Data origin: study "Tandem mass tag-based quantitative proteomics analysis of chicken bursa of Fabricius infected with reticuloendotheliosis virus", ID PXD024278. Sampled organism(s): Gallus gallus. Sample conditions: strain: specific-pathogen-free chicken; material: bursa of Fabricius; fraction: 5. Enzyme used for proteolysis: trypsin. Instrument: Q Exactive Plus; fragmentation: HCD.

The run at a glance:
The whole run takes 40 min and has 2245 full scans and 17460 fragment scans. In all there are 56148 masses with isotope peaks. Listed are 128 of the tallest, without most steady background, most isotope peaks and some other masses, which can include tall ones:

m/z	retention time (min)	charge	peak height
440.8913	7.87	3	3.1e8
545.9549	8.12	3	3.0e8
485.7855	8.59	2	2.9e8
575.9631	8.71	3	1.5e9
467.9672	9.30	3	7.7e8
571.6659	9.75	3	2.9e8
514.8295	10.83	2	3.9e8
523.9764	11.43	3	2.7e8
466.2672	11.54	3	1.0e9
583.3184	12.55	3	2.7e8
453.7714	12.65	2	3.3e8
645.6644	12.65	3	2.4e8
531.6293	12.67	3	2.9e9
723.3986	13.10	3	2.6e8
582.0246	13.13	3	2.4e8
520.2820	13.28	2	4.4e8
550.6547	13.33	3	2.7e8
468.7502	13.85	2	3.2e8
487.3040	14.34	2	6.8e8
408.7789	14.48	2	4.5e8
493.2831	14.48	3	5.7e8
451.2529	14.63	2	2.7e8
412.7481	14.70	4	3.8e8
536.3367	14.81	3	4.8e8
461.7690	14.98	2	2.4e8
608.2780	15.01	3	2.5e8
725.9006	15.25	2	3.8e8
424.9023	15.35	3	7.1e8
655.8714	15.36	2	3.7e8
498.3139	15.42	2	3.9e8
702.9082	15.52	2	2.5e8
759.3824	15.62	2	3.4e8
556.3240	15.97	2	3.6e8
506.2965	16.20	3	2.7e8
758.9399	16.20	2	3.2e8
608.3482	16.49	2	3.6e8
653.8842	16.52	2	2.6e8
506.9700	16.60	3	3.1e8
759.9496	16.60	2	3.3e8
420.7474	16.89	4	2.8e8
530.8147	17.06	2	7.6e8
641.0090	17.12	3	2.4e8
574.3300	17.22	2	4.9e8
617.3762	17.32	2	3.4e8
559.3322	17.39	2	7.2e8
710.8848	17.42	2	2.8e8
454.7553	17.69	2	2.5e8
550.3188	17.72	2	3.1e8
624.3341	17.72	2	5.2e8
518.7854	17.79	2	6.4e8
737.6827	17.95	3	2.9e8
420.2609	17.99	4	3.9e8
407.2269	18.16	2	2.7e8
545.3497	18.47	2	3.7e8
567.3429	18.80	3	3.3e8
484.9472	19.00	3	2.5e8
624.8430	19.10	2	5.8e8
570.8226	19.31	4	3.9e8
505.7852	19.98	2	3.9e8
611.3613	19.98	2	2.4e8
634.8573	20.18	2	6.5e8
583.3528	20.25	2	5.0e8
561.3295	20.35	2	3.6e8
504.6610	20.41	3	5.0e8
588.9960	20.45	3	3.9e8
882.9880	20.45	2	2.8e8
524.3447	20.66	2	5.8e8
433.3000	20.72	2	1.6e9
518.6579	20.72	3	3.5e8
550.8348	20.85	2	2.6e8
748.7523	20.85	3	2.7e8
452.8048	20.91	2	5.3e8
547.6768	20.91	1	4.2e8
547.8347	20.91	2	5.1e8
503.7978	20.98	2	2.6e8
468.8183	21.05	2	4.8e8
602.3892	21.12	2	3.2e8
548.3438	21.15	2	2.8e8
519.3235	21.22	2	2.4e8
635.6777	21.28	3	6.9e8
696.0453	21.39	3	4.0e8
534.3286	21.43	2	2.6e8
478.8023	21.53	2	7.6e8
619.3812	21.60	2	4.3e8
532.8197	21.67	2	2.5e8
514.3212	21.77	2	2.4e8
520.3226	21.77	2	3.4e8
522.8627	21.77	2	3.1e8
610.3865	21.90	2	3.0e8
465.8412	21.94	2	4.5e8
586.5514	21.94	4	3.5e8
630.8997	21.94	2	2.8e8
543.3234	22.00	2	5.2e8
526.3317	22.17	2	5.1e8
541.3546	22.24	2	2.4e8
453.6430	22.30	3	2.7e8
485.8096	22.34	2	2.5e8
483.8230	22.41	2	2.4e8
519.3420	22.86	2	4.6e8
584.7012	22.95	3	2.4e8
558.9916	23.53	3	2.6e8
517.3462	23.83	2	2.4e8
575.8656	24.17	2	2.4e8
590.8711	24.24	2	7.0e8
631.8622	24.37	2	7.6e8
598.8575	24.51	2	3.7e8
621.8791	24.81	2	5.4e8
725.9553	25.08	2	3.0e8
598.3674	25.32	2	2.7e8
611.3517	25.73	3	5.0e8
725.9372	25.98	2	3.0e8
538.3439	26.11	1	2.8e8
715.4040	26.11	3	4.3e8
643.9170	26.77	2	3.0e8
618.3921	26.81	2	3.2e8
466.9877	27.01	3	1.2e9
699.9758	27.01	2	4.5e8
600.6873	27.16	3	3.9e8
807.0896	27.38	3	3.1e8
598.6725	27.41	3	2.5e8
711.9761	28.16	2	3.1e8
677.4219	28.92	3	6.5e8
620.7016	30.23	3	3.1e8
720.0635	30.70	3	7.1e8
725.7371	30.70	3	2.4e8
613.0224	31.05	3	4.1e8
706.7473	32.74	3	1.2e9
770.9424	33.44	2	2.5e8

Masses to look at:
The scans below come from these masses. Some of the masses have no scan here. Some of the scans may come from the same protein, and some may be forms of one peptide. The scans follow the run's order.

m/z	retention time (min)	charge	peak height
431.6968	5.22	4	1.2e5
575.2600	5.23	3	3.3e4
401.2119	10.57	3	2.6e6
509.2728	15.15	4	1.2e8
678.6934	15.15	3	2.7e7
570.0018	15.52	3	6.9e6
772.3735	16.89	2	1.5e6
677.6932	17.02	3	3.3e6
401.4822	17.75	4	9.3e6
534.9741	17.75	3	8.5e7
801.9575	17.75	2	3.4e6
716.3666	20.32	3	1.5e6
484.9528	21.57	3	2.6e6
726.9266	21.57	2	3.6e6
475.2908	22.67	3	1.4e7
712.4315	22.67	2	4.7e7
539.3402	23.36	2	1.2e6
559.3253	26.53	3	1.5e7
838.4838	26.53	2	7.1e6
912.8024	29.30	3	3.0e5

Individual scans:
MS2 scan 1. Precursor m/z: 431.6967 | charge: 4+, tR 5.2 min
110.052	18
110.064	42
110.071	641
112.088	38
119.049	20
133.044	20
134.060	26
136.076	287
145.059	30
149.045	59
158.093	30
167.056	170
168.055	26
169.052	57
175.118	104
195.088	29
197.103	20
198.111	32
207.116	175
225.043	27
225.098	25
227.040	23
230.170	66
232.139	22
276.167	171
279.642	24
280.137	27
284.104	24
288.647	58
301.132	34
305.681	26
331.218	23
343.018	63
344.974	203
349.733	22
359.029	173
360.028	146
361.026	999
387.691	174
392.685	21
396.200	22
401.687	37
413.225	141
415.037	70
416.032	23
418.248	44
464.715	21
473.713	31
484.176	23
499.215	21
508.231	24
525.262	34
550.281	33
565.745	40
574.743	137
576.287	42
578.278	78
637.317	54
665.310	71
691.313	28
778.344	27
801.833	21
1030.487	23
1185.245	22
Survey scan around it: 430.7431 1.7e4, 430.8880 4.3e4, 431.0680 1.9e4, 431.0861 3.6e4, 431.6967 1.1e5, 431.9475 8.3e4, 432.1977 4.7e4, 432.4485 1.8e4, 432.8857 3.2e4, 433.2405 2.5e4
Peptide call: [TMT6plex]-TSC[Carbamidomethyl]SHGSSDYHTR (firm, 99%)
Source protein: RBR-type E3 ubiquitin transferase (RNF19A, A0A8V0YCS7)
Peak assignments:
m/z 110.07: imm(H)
m/z 112.09: imm(R-NH3)
m/z 133.04: imm(C(cam))
m/z 136.08: imm(Y)
m/z 145.06: internal GS
m/z 158.09: y1-NH3
m/z 175.12: y1
m/z 195.09: internal HG
m/z 197.10: internal SH-CO
m/z 198.11: y3-H2O^2
m/z 207.12: y3^2
m/z 225.10: internal SH
m/z 230.17: intact tag
m/z 276.17: y2
m/z 279.64: y4-H2O^2
m/z 280.14: y4-NH3^2
m/z 288.65: y4^2
m/z 331.22: b1
m/z 392.69: b5-H2O^2
m/z 396.20: y3-NH3
m/z 401.69: b5^2
m/z 413.23: y3
m/z 418.25: b2
m/z 473.71: b7^2
m/z 550.28: a3
m/z 574.74: b9^2
m/z 576.29: y4
m/z 578.28: b3
m/z 637.32: a4
m/z 665.31: b4
m/z 691.31: y5
m/z 778.34: y6

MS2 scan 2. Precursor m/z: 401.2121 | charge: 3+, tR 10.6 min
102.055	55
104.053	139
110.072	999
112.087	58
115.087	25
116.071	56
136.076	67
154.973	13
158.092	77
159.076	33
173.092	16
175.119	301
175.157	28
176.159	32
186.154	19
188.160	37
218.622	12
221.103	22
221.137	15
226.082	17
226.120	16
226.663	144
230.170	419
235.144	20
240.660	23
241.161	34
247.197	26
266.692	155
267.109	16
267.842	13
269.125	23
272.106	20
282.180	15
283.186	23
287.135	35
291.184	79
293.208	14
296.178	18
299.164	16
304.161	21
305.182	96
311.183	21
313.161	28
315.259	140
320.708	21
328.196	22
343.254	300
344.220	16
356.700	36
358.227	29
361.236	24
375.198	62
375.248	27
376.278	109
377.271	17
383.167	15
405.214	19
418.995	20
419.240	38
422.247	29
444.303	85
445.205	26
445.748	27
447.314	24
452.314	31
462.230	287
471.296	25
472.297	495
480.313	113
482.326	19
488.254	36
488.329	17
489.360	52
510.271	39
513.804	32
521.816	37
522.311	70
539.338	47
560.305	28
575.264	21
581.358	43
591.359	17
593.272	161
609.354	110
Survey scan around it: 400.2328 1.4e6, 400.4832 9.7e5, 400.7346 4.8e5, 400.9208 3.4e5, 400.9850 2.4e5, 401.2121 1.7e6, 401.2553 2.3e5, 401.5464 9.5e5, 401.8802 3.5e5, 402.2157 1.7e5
Peptide call: [TMT6plex]-LEHMSAER (firm, 99%)
Source protein: Gamma-tubulin complex component (TUBGCP2, A0A8V0ZR76)
Peak assignments:
m/z 102.06: imm(E)
m/z 104.05: imm(M)
m/z 110.07: imm(H)
m/z 112.09: imm(R-NH3)
m/z 158.09: y1-NH3
m/z 159.08: internal SA
m/z 175.12: y1
m/z 230.17: intact tag
m/z 267.11: internal EH
m/z 287.14: y2-NH3
m/z 296.18: b3-H2O^2
m/z 304.16: y2
m/z 305.18: b3^2
m/z 315.26: a1
m/z 343.25: b1
m/z 375.20: y3
m/z 405.21: b5-H2O^2
m/z 444.30: a2
m/z 445.21: y4-NH3
m/z 462.23: y4
m/z 472.30: b2
m/z 575.26: y5-H2O
m/z 581.36: a3
m/z 593.27: y5
m/z 609.35: b3

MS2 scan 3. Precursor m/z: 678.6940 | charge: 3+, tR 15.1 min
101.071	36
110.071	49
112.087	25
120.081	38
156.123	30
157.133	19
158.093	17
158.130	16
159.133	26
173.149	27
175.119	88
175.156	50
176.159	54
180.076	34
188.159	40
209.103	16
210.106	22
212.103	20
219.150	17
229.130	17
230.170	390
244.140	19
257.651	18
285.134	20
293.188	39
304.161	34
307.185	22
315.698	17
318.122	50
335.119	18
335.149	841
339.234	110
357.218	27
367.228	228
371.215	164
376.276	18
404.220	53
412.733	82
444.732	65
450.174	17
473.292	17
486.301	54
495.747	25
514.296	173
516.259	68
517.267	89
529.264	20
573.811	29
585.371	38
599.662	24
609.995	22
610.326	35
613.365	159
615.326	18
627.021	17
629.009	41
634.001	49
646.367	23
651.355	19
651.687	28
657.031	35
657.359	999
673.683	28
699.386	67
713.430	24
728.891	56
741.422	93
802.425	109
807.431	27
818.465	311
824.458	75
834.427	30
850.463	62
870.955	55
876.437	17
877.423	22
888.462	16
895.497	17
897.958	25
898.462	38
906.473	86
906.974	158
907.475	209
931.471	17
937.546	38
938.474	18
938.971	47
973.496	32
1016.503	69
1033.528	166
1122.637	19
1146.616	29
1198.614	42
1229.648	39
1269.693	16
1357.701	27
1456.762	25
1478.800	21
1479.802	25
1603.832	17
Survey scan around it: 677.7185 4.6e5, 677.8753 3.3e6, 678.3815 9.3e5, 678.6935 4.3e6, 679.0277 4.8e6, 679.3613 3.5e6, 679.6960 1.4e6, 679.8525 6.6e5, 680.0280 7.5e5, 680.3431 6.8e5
Peptide call: [TMT6plex]-HFVQM[Oxidation]LPEK[TMT6plex]DC[Carbamidomethyl]R (firm, 99%)
Source protein: Destrin, actin depolymerizing factor (DSTN, A0A8V0Z8Y2)
Peak assignments:
m/z 101.07: imm(Q)
m/z 110.07: imm(H)
m/z 112.09: imm(R-NH3)
m/z 120.08: imm(F)
m/z 158.09: y1-NH3
m/z 175.12: y1
m/z 230.17: intact tag
m/z 257.65: b2^2
m/z 307.19: b3^2
m/z 318.12: y2-NH3
m/z 335.15: y2
m/z 339.23: a1
m/z 367.23: b1
m/z 371.22: b4^2
m/z 404.22: y4^2
m/z 444.73: b5^2
m/z 450.17: y3
m/z 486.30: a2
m/z 514.30: b2
m/z 517.27: y6^2
m/z 573.81: y7^2
m/z 585.37: a3
m/z 613.37: b3
m/z 657.36: prec-CH4SO^3
m/z 699.39: internal PEK[TMT6plex]D
m/z 713.43: a4
m/z 741.42: b4
m/z 802.43: y11-CH4SO^2
m/z 807.43: y4
m/z 824.46: b5-CH4SO
m/z 834.43: y11^2
m/z 850.46: b10^2
m/z 888.46: b5
m/z 937.55: b6-CH4SO
m/z 1016.50: y6-NH3
m/z 1033.53: y6
m/z 1146.62: y7
m/z 1229.65: y8-CH4SO
m/z 1357.70: y9-CH4SO
m/z 1603.83: y11-CH4SO

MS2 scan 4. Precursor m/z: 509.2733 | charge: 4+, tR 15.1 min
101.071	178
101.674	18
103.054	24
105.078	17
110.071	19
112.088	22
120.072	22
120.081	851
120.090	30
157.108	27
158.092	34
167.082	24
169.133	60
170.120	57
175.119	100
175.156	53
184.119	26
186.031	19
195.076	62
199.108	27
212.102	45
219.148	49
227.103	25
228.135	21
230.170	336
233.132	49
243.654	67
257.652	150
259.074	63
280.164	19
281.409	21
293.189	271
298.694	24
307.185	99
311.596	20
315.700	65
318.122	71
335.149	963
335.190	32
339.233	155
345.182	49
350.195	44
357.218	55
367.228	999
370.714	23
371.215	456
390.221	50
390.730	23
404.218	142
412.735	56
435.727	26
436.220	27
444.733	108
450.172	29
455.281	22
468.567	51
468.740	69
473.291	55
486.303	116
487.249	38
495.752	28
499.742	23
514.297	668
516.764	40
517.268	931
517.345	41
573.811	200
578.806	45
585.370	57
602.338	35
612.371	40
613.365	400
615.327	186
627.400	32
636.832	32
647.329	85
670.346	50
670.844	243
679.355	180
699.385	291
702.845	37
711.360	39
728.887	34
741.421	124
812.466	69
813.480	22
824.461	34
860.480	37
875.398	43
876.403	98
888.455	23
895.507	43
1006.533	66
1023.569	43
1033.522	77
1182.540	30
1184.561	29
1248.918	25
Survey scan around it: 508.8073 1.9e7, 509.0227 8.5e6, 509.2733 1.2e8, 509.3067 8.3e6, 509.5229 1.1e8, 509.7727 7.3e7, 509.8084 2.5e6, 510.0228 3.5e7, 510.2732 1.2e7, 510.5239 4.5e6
Same neutral mass as scan 3, at another charge and at about the same time. Shared peaks include that scan's b5^2, y1, y2, y3, y4^2, y6, y6^2 and y7^2.
Peptide call: [TMT6plex]-HFVQM[Oxidation]LPEK[TMT6plex]DC[Carbamidomethyl]R (firm, 99%)
Source protein: Destrin, actin depolymerizing factor (DSTN, A0A8V0Z8Y2)
Peak assignments:
m/z 101.07: imm(Q)
m/z 110.07: imm(H)
m/z 112.09: imm(R-NH3)
m/z 120.08: imm(F)
m/z 157.11: y1-H2O
m/z 158.09: y1-NH3
m/z 175.12: y1
m/z 184.12: b1^2
m/z 199.11: internal PE-CO
m/z 227.10: internal PE
m/z 228.14: internal VQ
m/z 230.17: intact tag
m/z 257.65: b2^2
m/z 307.19: b3^2
m/z 318.12: y2-NH3
m/z 335.15: y2
m/z 339.23: a1
m/z 345.18: y6^3
m/z 367.23: b1
m/z 371.22: b4^2
m/z 404.22: y4^2
m/z 435.73: b5-H2O^2
m/z 436.22: b5-NH3^2
m/z 444.73: b5^2
m/z 450.17: y3
m/z 468.74: y5^2
m/z 473.29: internal K[TMT6plex]D
m/z 486.30: a2
m/z 514.30: b2
m/z 517.27: y6^2
m/z 573.81: y7^2
m/z 585.37: a3
m/z 602.34: internal EK[TMT6plex]D
m/z 613.37: b3
m/z 615.33: y8-CH4SO^2
m/z 647.33: y8^2
m/z 679.36: y9-CH4SO^2
m/z 699.39: internal PEK[TMT6plex]D
m/z 702.85: y9-NH3^2
m/z 711.36: y9^2
m/z 741.42: b4
m/z 824.46: b5-CH4SO
m/z 888.46: b5
m/z 1033.52: y6

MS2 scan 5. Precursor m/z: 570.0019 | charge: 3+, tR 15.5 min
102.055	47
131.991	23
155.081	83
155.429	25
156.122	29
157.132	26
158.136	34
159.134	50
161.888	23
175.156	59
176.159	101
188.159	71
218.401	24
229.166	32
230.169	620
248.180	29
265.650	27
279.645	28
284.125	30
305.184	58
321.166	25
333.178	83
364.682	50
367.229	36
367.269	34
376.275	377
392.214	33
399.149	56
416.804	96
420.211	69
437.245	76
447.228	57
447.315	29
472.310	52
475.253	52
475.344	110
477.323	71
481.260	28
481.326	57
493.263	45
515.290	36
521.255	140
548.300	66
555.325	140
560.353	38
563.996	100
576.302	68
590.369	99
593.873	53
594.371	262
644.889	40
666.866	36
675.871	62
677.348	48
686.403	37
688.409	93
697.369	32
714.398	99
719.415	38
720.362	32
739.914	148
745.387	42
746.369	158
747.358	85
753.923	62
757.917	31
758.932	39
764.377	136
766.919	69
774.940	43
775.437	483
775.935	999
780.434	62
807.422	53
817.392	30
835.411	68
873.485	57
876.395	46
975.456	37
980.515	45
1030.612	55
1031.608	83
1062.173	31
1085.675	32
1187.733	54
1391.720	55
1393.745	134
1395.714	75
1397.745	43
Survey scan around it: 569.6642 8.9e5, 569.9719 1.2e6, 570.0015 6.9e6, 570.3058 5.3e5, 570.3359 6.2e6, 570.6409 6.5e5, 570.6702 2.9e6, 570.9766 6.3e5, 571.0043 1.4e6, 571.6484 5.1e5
Peptide call: [TMT6plex]-CSTPEEVK[TMT6plex]K[TMT6plex] (firm, 99%)
Source protein: Destrin, actin depolymerizing factor (DSTN, A0A8V0Z8Y2)
Peak assignments:
m/z 102.06: imm(E)
m/z 230.17: intact tag
m/z 305.18: a1
m/z 333.18: b1
m/z 367.27: y2^2
m/z 376.28: y1
m/z 392.21: a2
m/z 416.80: y3^2
m/z 420.21: b2
m/z 481.33: y4^2
m/z 493.26: a3
m/z 521.26: b3
m/z 564.00: prec-H2O^3
m/z 594.37: y6^2
m/z 644.89: y7^2
m/z 666.87: b8^2
m/z 688.41: y8^2
m/z 747.36: b5
m/z 876.40: b6
m/z 975.46: b7
m/z 1187.73: y6

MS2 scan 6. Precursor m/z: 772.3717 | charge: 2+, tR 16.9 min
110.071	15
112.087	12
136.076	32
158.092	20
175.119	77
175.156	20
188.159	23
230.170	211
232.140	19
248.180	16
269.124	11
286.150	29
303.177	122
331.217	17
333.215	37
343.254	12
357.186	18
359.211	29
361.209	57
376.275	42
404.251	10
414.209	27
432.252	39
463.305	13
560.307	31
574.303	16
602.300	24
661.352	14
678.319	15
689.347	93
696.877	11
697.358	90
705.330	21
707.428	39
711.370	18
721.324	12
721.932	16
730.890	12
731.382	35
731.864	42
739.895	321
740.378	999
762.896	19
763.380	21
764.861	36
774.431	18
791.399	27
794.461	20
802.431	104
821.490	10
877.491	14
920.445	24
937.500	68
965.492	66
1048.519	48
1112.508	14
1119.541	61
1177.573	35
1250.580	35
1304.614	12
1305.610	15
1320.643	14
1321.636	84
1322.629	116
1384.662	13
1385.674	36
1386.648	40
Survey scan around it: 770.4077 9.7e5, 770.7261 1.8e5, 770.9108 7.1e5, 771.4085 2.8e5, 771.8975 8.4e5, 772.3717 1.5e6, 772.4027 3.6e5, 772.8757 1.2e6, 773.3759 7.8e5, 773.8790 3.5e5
Peptide call: [TMT6plex]-MAQELYM[Oxidation]EQR (good, 90%)
Source protein: Eukaryotic translation initiation factor 3 subunit B (EIF3B, A0A8V0ZC55)
Peak assignments:
m/z 112.09: imm(R-NH3)
m/z 136.08: imm(Y)
m/z 158.09: y1-NH3
m/z 175.12: y1
m/z 230.17: intact tag
m/z 286.15: y2-NH3
m/z 303.18: y2
m/z 333.22: a1
m/z 361.21: b1
m/z 404.25: a2
m/z 414.21: y3-H2O
m/z 432.25: b2
m/z 560.31: b3
m/z 661.35: a4
m/z 678.32: y5-CH4SO
m/z 689.35: b4
m/z 740.38: prec-CH4SO^2
m/z 774.43: a5
m/z 791.40: y6-CH4SO
m/z 802.43: b5
m/z 920.45: y7-CH4SO
m/z 937.50: a6
m/z 965.49: b6
m/z 1112.51: y8
m/z 1119.54: y9-CH4SO
m/z 1177.57: b8-CH4SO

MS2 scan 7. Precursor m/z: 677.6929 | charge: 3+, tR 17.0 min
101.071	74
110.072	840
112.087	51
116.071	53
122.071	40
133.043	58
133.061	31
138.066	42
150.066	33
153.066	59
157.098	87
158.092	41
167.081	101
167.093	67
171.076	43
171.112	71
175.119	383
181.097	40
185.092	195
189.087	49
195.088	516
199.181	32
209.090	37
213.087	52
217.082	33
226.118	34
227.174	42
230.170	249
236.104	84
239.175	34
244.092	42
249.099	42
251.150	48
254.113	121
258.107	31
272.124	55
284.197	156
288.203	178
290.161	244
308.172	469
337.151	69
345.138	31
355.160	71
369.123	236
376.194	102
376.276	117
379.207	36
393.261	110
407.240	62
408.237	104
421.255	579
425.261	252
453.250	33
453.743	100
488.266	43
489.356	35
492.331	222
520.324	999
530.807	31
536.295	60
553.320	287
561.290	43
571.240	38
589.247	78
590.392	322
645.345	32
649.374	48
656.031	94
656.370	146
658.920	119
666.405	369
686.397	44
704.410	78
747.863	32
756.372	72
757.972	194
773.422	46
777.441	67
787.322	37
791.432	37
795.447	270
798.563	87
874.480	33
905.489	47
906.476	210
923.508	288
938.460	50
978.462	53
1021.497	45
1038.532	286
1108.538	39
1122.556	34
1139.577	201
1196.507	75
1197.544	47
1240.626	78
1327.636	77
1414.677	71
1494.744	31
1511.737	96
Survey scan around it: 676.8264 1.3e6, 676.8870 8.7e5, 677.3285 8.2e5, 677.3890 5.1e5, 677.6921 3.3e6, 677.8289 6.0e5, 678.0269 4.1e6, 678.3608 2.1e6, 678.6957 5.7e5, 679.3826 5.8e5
Peptide call: unknown

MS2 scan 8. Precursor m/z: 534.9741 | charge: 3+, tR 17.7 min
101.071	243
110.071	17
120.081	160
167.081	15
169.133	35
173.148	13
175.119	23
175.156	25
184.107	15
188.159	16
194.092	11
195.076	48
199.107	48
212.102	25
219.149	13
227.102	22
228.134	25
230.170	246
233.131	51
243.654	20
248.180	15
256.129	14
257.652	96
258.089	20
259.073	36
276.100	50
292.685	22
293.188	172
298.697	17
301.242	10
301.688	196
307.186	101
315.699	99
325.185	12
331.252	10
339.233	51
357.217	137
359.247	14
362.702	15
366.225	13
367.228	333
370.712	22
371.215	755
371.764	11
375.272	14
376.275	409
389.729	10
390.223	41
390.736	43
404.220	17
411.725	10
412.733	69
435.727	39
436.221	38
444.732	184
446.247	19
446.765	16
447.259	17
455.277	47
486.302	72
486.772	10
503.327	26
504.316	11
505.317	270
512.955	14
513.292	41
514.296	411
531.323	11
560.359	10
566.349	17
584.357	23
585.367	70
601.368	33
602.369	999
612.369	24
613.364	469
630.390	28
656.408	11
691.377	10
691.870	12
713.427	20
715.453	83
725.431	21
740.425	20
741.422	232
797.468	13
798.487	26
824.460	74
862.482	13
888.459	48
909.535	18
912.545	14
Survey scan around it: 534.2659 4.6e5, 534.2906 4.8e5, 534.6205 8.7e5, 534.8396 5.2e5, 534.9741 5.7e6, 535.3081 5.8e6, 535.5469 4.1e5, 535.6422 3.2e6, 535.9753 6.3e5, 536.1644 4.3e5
Against scan 3, this peptide measures about 431.16 Da lighter. Recurring here: scan 3's b2, b2^2, b3, b3^2, b4, b4^2, b5 and b5^2. Shifted by that mass, divided by the ion's charge: scan 3's y4 to 376.28 (y1 here), y6 to 602.37 (y3 here), y6^2 to 301.69 (y3^2 here), y7 to 715.45 (y4 here).
Peptide call: [TMT6plex]-HFVQM[Oxidation]LPEK[TMT6plex] (firm, 99%)
Source protein: Destrin, actin depolymerizing factor (DSTN, A0A8V0Z8Y2)
Peak assignments:
m/z 101.07: imm(Q)
m/z 110.07: imm(H)
m/z 120.08: imm(F)
m/z 199.11: internal PE-CO
m/z 227.10: internal PE
m/z 228.13: internal VQ
m/z 230.17: intact tag
m/z 257.65: b2^2
m/z 276.10: internal QM[Oxidation]
m/z 292.69: y3-H2O^2
m/z 301.69: y3^2
m/z 307.19: b3^2
m/z 339.23: a1
m/z 359.25: y1-NH3
m/z 362.70: b4-NH3^2
m/z 367.23: b1
m/z 371.22: b4^2
m/z 376.28: y1
m/z 435.73: b5-H2O^2
m/z 436.22: b5-NH3^2
m/z 444.73: b5^2
m/z 486.30: a2
m/z 486.77: y6-H2O^2
m/z 505.32: y2
m/z 514.30: b2
m/z 584.36: y3-H2O
m/z 585.37: a3
m/z 602.37: y3
m/z 613.36: b3
m/z 713.43: a4
m/z 715.45: y4
m/z 741.42: b4
m/z 798.49: y5-CH4SO
m/z 824.46: b5-CH4SO
m/z 862.48: y5
m/z 888.46: b5

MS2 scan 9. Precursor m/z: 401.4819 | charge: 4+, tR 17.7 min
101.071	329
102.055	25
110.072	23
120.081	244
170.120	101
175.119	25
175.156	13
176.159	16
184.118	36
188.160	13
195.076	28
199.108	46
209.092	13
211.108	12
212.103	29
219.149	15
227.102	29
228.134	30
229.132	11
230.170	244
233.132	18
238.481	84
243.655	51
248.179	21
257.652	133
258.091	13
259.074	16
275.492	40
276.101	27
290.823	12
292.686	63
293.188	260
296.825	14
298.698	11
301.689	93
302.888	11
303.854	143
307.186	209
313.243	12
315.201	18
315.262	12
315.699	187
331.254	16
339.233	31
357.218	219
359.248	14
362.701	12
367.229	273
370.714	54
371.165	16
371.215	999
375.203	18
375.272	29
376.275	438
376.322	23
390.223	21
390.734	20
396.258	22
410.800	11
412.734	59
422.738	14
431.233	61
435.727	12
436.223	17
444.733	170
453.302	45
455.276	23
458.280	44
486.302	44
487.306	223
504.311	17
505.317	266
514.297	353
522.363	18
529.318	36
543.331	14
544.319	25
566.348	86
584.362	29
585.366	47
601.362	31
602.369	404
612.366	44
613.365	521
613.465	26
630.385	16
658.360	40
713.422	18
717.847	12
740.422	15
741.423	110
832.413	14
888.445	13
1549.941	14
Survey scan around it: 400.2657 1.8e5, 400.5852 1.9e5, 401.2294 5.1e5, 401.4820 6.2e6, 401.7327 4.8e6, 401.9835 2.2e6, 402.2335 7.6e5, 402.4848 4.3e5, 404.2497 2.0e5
Same neutral mass as scan 8, at another charge and at about the same time. Shared peaks include that scan's b3^2, b4, b4^2, b5^2, y1, y2, y3 and y3^2.
Peptide call: [TMT6plex]-HFVQM[Oxidation]LPEK[TMT6plex] (firm, 99%)
Source protein: Destrin, actin depolymerizing factor (DSTN, A0A8V0Z8Y2)
Peak assignments:
m/z 101.07: imm(Q)
m/z 102.06: imm(E)
m/z 110.07: imm(H)
m/z 120.08: imm(F)
m/z 184.12: b1^2
m/z 199.11: internal PE-CO
m/z 209.09: internal PE-H2O
m/z 227.10: internal PE
m/z 228.13: internal VQ
m/z 230.17: intact tag
m/z 257.65: b2^2
m/z 276.10: internal QM[Oxidation]
m/z 292.69: y3-H2O^2
m/z 301.69: y3^2
m/z 307.19: b3^2
m/z 339.23: a1
m/z 359.25: y1-NH3
m/z 362.70: b4-NH3^2
m/z 367.23: b1
m/z 371.22: b4^2
m/z 375.20: internal FVQ
m/z 376.28: y1
m/z 422.74: y5-H2O^2
m/z 435.73: b5-H2O^2
m/z 436.22: b5-NH3^2
m/z 444.73: b5^2
m/z 486.30: a2
m/z 487.31: y2-H2O
m/z 505.32: y2
m/z 514.30: b2
m/z 584.36: y3-H2O
m/z 585.37: a3
m/z 602.37: y3
m/z 613.37: b3
m/z 741.42: b4

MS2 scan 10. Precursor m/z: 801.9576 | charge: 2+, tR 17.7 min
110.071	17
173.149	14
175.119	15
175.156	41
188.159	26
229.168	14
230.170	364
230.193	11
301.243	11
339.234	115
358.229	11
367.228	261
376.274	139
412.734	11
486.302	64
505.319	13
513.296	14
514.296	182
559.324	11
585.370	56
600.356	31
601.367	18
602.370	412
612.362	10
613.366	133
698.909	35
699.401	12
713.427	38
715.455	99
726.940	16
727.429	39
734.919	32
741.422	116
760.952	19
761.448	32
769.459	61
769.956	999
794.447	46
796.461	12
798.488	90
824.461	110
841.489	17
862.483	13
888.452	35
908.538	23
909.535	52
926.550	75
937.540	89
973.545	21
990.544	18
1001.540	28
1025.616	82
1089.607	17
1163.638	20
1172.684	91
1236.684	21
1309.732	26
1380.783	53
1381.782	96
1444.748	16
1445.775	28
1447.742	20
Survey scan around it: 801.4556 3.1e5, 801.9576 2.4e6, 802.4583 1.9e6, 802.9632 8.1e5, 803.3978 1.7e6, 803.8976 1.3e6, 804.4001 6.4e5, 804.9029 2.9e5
Same neutral mass as scan 8, in a different charge state and at about the same time. Recurring here: that scan's b3, b4, b5, y1, y2, y3, y4 and y5.
Peptide call: [TMT6plex]-HFVQM[Oxidation]LPEK[TMT6plex] (firm, 99%)
Source protein: Destrin, actin depolymerizing factor (DSTN, A0A8V0Z8Y2)
Peak assignments:
m/z 110.07: imm(H)
m/z 230.17: intact tag
m/z 339.23: a1
m/z 358.23: y4^2
m/z 367.23: b1
m/z 376.27: y1
m/z 486.30: a2
m/z 505.32: y2
m/z 514.30: b2
m/z 585.37: a3
m/z 602.37: y3
m/z 613.37: b3
m/z 713.43: a4
m/z 715.46: y4
m/z 741.42: b4
m/z 769.96: prec-CH4SO^2
m/z 798.49: y5-CH4SO
m/z 824.46: b5-CH4SO
m/z 862.48: y5
m/z 888.45: b5
m/z 926.55: y6-CH4SO
m/z 937.54: b6-CH4SO
m/z 973.55: a6
m/z 990.54: y6
m/z 1001.54: b6
m/z 1025.62: y7-CH4SO
m/z 1089.61: y7
m/z 1163.64: b8-CH4SO
m/z 1172.68: y8-CH4SO
m/z 1236.68: y8

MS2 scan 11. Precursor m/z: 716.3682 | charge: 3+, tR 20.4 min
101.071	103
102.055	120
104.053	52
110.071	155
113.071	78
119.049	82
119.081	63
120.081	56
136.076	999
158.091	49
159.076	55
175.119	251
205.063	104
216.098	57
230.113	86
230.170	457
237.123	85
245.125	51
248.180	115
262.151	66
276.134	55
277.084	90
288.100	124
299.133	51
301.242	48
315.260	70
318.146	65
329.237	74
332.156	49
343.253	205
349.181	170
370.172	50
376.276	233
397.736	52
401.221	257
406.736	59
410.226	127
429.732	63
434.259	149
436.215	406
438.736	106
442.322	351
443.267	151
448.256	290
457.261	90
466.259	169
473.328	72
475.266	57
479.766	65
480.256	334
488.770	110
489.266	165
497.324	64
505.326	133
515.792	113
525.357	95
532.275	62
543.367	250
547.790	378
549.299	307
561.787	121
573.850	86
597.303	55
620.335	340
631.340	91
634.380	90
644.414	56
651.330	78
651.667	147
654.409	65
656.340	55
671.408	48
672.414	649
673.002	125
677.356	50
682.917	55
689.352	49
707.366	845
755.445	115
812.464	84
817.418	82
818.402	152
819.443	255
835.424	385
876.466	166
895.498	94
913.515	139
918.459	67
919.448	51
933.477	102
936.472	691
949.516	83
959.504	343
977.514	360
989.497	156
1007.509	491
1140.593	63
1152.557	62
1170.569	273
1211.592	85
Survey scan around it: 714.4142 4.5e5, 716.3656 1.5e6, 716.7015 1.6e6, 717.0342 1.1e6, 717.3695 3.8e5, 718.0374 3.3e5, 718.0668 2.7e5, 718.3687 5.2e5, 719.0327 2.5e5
Peptide call: [TMT6plex]-LVTEM[Oxidation]GTYATQSALSSSR (firm, 99%)
Source protein: Coatomer subunit beta (COPB1, Q5ZIA5)
Peak assignments:
m/z 101.07: imm(Q)
m/z 102.06: imm(E)
m/z 104.05: imm(M)
m/z 136.08: imm(Y)
m/z 158.09: y1-NH3
m/z 159.08: internal GT
m/z 175.12: y1
m/z 205.06: internal M[Oxidation]G
m/z 216.10: internal QS
m/z 230.11: internal TQ
m/z 230.17: intact tag
m/z 245.13: y2-NH3
m/z 262.15: y2
m/z 277.08: internal EM[Oxidation]
m/z 315.26: a1
m/z 332.16: y3-NH3
m/z 343.25: b1
m/z 349.18: y3
m/z 436.22: y4
m/z 442.32: b2
m/z 525.36: b3-H2O
m/z 532.28: y5-NH3
m/z 543.37: b3
m/z 549.30: y5
m/z 620.34: y6
m/z 644.41: a4
m/z 672.41: b4
m/z 689.35: y7-H2O
m/z 707.37: y7
m/z 755.45: b5-CH4SO
m/z 812.46: b6-CH4SO
m/z 817.42: y8-H2O
m/z 818.40: y8-NH3
m/z 819.44: b5
m/z 835.42: y8
m/z 876.47: b6
m/z 913.52: b7-CH4SO
m/z 918.46: y9-H2O
m/z 919.45: y9-NH3
m/z 936.47: y9
m/z 949.52: a7
m/z 959.50: b7-H2O
m/z 977.51: b7
m/z 989.50: y10-H2O
m/z 1007.51: y10
m/z 1152.56: y11-H2O
m/z 1170.57: y11

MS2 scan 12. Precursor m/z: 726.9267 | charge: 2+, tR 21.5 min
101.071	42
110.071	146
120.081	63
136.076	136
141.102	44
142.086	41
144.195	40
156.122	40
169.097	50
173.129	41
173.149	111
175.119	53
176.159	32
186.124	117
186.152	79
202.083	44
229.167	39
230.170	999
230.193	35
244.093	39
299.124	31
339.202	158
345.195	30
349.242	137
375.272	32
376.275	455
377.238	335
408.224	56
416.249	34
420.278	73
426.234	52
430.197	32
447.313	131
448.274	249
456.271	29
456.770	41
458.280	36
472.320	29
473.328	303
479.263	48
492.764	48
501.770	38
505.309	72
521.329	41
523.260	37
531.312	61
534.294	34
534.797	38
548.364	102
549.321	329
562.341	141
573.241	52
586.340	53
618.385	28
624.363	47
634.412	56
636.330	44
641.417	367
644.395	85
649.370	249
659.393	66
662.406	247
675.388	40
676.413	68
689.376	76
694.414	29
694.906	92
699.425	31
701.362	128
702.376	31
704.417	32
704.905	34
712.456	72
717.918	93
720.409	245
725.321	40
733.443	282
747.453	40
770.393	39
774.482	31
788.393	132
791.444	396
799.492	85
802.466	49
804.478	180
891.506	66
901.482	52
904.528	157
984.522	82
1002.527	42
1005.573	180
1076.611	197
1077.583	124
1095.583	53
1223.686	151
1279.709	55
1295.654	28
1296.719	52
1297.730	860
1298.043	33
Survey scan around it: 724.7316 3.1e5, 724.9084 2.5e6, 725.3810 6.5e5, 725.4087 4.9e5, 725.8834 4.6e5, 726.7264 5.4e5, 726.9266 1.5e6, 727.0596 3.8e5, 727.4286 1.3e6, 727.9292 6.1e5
Peptide call: [TMT6plex]-FATIAASGEK[TMT6plex] (firm, 99%)
Source protein: Myosin heavy chain, skeletal muscle, adult (P13538)
Peak assignments:
m/z 120.08: imm(F)
m/z 230.17: intact tag
m/z 349.24: a1
m/z 376.28: y1
m/z 377.24: b1
m/z 420.28: a2
m/z 448.27: b2
m/z 521.33: a3
m/z 531.31: b3-H2O
m/z 549.32: b3
m/z 562.34: y3
m/z 634.41: a4
m/z 644.40: b4-H2O
m/z 649.37: y4
m/z 662.41: b4
m/z 717.92: prec-H2O^2
m/z 720.41: y5
m/z 733.44: b5
m/z 791.44: y6
m/z 804.48: b6
m/z 891.51: b7
m/z 904.53: y7
m/z 1005.57: y8
m/z 1076.61: y9
m/z 1077.58: b9

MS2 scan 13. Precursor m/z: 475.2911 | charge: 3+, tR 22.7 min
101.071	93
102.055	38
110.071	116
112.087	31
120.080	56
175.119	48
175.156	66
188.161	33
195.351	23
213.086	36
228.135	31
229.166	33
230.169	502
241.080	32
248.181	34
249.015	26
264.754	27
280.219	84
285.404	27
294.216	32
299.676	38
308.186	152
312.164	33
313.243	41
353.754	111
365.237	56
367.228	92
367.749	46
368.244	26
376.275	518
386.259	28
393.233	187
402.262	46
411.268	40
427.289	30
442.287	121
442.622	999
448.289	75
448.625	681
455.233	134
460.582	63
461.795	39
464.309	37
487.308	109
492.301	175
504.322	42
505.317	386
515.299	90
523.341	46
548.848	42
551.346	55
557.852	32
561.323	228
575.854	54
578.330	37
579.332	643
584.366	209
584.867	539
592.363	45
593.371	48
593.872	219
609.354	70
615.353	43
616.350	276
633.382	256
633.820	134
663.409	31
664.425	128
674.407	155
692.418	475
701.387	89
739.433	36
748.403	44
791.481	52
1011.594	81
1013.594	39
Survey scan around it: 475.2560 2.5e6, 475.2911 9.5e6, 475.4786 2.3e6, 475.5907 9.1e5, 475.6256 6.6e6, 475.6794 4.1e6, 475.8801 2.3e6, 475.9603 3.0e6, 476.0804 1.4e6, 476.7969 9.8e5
Peptide call: [TMT6plex]-YVSLVQEK[TMT6plex] (firm, 99%)
Source protein: Coatomer subunit beta (COPB1, Q5ZIA5)
Peak assignments:
m/z 101.07: imm(Q)
m/z 102.06: imm(E)
m/z 230.17: intact tag
m/z 308.19: y3-H2O^2
m/z 365.24: a1
m/z 376.28: y1
m/z 393.23: b1
m/z 464.31: a2
m/z 487.31: y2-H2O
m/z 492.30: b2
m/z 505.32: y2
m/z 561.32: b3-H2O
m/z 579.33: b3
m/z 616.35: y3-NH3
m/z 664.43: a4
m/z 674.41: b4-H2O
m/z 692.42: b4
m/z 791.48: b5

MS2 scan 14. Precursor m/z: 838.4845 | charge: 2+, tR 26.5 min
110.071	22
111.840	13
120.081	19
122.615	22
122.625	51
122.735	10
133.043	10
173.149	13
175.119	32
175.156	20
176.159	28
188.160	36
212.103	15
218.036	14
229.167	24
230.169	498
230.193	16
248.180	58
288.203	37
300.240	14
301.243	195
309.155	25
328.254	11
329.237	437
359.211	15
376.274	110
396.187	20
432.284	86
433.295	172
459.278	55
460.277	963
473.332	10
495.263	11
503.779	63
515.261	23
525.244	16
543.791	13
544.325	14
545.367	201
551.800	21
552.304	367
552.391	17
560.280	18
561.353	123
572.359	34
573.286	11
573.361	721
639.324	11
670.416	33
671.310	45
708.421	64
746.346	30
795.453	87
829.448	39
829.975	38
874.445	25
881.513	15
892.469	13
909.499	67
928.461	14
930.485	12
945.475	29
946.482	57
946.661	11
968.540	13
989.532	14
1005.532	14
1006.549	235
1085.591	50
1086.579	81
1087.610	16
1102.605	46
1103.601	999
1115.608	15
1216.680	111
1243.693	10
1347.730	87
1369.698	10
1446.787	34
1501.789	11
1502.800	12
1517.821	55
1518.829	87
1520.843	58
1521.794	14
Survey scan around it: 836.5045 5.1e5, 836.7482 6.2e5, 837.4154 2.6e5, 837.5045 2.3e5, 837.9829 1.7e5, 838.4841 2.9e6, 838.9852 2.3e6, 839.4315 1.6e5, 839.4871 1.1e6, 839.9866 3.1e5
Peptide call: [TMT6plex]-VMLPPNSFQGK[TMT6plex] (firm, 99%)
Source protein: 2,4-dienoyl-CoA reductase [(3E)-enoyl-CoA-producing], mitochondrial (DECR1, A0A8V0YG03)
Peak assignments:
m/z 120.08: imm(F)
m/z 212.10: internal PN
m/z 230.17: intact tag
m/z 301.24: a1
m/z 309.16: internal PPN
m/z 329.24: b1
m/z 376.27: y1
m/z 396.19: internal PPNS
m/z 432.28: a2
m/z 433.30: y2
m/z 460.28: b2
m/z 495.26: y7-NH3^2
m/z 503.78: y7^2
m/z 543.79: y8-NH3^2
m/z 544.33: y3-NH3
m/z 545.37: a3
m/z 552.30: y8^2
m/z 561.35: y3
m/z 573.36: b3
m/z 670.42: b4
m/z 671.31: internal PPNSFQ
m/z 708.42: y4
m/z 795.45: y5
m/z 829.98: prec-NH3^2
m/z 881.51: b6
m/z 892.47: y6-NH3
m/z 909.50: y6
m/z 968.54: b7
m/z 1006.55: y7
m/z 1085.59: y8-H2O
m/z 1086.58: y8-NH3
m/z 1087.61: a8
m/z 1103.60: y8
m/z 1115.61: b8
m/z 1216.68: y9
m/z 1347.73: y10

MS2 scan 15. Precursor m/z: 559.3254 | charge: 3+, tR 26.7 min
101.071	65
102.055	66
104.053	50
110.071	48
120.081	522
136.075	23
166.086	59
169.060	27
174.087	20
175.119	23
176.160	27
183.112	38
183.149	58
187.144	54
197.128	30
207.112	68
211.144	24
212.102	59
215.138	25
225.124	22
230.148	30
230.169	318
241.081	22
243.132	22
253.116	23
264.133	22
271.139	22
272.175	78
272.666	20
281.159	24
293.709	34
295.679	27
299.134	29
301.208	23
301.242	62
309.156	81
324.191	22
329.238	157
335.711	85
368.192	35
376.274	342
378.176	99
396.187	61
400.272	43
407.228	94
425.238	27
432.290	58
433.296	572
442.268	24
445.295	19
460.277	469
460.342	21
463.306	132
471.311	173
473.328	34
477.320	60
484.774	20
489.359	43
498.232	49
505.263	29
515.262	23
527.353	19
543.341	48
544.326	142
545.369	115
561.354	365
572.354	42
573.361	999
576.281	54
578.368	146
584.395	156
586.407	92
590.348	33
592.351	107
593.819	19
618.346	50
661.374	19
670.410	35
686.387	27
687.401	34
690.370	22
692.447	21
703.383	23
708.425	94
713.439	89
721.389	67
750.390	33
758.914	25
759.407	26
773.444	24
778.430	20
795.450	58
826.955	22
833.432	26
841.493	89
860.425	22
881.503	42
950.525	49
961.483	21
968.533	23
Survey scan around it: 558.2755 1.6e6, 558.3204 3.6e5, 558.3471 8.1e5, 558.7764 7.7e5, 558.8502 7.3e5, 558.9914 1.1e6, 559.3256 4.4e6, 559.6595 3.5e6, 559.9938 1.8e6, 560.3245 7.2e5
Same neutral mass as scan 14, in a different charge state and at about the same time. The peaks in common include that scan's b4, b6, b7, y1, y2, y3, y4 and y5.
Peptide call: [TMT6plex]-VMLPPNSFQGK[TMT6plex] (firm, 99%)
Source protein: 2,4-dienoyl-CoA reductase [(3E)-enoyl-CoA-producing], mitochondrial (DECR1, A0A8V0YG03)
Peak assignments:
m/z 101.07: imm(Q)
m/z 104.05: imm(M)
m/z 120.08: imm(F)
m/z 183.15: internal LP-CO
m/z 211.14: internal LP
m/z 212.10: internal PN
m/z 230.17: intact tag
m/z 272.67: y3-NH3^2
m/z 299.13: internal PNS
m/z 301.24: a1
m/z 309.16: internal PPN
m/z 329.24: b1
m/z 376.27: y1
m/z 396.19: internal PPNS
m/z 433.30: y2
m/z 442.27: b2-H2O
m/z 460.28: b2
m/z 543.34: y3-H2O
m/z 544.33: y3-NH3
m/z 545.37: a3
m/z 561.35: y3
m/z 573.36: b3
m/z 670.41: b4
m/z 708.43: y4
m/z 778.43: y5-NH3
m/z 795.45: y5
m/z 881.50: b6
m/z 950.53: b7-H2O
m/z 968.53: b7

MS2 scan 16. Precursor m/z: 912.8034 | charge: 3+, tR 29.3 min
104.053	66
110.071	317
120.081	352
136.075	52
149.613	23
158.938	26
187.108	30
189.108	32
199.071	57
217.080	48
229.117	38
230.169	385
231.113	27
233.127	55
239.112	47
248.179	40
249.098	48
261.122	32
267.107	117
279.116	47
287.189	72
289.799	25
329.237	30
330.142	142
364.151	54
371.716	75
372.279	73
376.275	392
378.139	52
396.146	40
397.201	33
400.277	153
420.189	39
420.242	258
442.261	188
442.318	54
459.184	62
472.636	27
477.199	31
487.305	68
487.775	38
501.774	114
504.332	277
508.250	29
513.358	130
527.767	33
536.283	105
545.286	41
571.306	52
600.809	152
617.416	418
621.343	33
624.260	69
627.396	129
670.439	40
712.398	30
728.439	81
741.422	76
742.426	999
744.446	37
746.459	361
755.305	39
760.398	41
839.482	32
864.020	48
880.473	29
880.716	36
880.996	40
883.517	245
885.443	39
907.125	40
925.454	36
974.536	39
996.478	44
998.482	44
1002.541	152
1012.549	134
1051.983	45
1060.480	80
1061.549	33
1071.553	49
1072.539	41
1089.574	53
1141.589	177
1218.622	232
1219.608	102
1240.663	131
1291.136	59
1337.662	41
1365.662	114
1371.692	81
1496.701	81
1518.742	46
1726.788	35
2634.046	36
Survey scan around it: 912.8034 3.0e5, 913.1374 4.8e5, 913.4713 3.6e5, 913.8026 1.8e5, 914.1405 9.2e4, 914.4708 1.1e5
Peptide call: [TMT6plex]-GIINDPYSEFMVEEHELQK[TMT6plex] (firm, 99%)
Source protein: Gamma-tubulin complex component (TUBGCP2, A0A8V0ZR76)
Peak assignments:
m/z 104.05: imm(M)
m/z 110.07: imm(H)
m/z 120.08: imm(F)
m/z 136.08: imm(Y)
m/z 199.07: internal SE-H2O
m/z 217.08: internal SE
m/z 229.12: internal VE
m/z 230.17: intact tag
m/z 231.11: internal MV
m/z 233.13: internal PY-CO
m/z 239.11: internal EH-CO
m/z 249.10: internal EH-H2O
m/z 261.12: internal PY
m/z 267.11: internal EH
m/z 279.12: internal FM
m/z 287.19: b1
m/z 364.15: internal SEF
m/z 372.28: a2
m/z 376.28: y1
m/z 400.28: b2
m/z 442.26: y5^2
m/z 477.20: internal PYSE
m/z 487.31: y2-NH3
m/z 504.33: y2
m/z 508.25: internal HELQ
m/z 513.36: b3
m/z 571.31: y7^2
m/z 617.42: y3
m/z 624.26: internal PYSEF
m/z 627.40: b4
m/z 728.44: y4-H2O
m/z 742.43: b5
m/z 746.46: y4
m/z 755.31: internal PYSEFM
m/z 839.48: b6
m/z 883.52: y5
m/z 907.13: prec-NH3^3
m/z 1002.54: b7
m/z 1012.55: y6
m/z 1051.98: b16-NH3^2
m/z 1060.48: b16^2
m/z 1071.55: b8-H2O
m/z 1072.54: b8-NH3
m/z 1089.57: b8
m/z 1141.59: y7
m/z 1218.62: b9
m/z 1240.66: y8
m/z 1365.66: b10
m/z 1371.69: y9
m/z 1496.70: b11

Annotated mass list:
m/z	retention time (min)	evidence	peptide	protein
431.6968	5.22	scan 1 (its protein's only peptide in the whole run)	[TMT6plex]-TSC[Carbamidomethyl]SHGSSDYHTR	RNF19A (rests on one peptide)
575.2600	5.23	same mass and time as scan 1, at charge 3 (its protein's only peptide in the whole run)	[TMT6plex]-TSC[Carbamidomethyl]SHGSSDYHTR	RNF19A (rests on one peptide)
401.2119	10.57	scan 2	[TMT6plex]-LEHMSAER	TUBGCP2
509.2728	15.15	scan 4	[TMT6plex]-HFVQM[Oxidation]LPEK[TMT6plex]DC[Carbamidomethyl]R	DSTN
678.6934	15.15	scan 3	[TMT6plex]-HFVQM[Oxidation]LPEK[TMT6plex]DC[Carbamidomethyl]R	DSTN
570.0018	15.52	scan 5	[TMT6plex]-CSTPEEVK[TMT6plex]K[TMT6plex]	DSTN
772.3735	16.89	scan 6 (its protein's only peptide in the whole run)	[TMT6plex]-MAQELYM[Oxidation]EQR	EIF3B (rests on one peptide)
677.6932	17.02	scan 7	unknown	-
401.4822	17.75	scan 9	[TMT6plex]-HFVQM[Oxidation]LPEK[TMT6plex]	DSTN
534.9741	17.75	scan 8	[TMT6plex]-HFVQM[Oxidation]LPEK[TMT6plex]	DSTN
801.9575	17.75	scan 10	[TMT6plex]-HFVQM[Oxidation]LPEK[TMT6plex]	DSTN
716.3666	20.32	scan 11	[TMT6plex]-LVTEM[Oxidation]GTYATQSALSSSR	COPB1
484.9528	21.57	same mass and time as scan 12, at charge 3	[TMT6plex]-FATIAASGEK[TMT6plex]	Myosin heavy chain, skeletal muscle, adult (P13538)
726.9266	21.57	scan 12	[TMT6plex]-FATIAASGEK[TMT6plex]	Myosin heavy chain, skeletal muscle, adult (P13538)
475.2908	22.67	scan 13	[TMT6plex]-YVSLVQEK[TMT6plex]	COPB1
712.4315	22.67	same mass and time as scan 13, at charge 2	[TMT6plex]-YVSLVQEK[TMT6plex]	COPB1
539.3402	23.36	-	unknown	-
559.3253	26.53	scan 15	[TMT6plex]-VMLPPNSFQGK[TMT6plex]	DECR1
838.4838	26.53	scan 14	[TMT6plex]-VMLPPNSFQGK[TMT6plex]	DECR1
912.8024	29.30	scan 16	[TMT6plex]-GIINDPYSEFMVEEHELQK[TMT6plex]	TUBGCP2

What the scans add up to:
- Scans 2 and 16: 2 peptides of Gamma-tubulin complex component (TUBGCP2, A0A8V0ZR76). These scans cover residues 450-468 and 924-931 of its 947 residues.
- Scans 3, 4, 5, 8, 9 and 10: 3 peptides of Destrin, actin depolymerizing factor (DSTN, A0A8V0Z8Y2). These scans cover residues 127-135 and 174-185 of its 269 residues.
- Scans 11 and 13: 2 peptides of Coatomer subunit beta (COPB1, Q5ZIA5). These scans cover residues 514-531 and 568-575 of its 953 residues.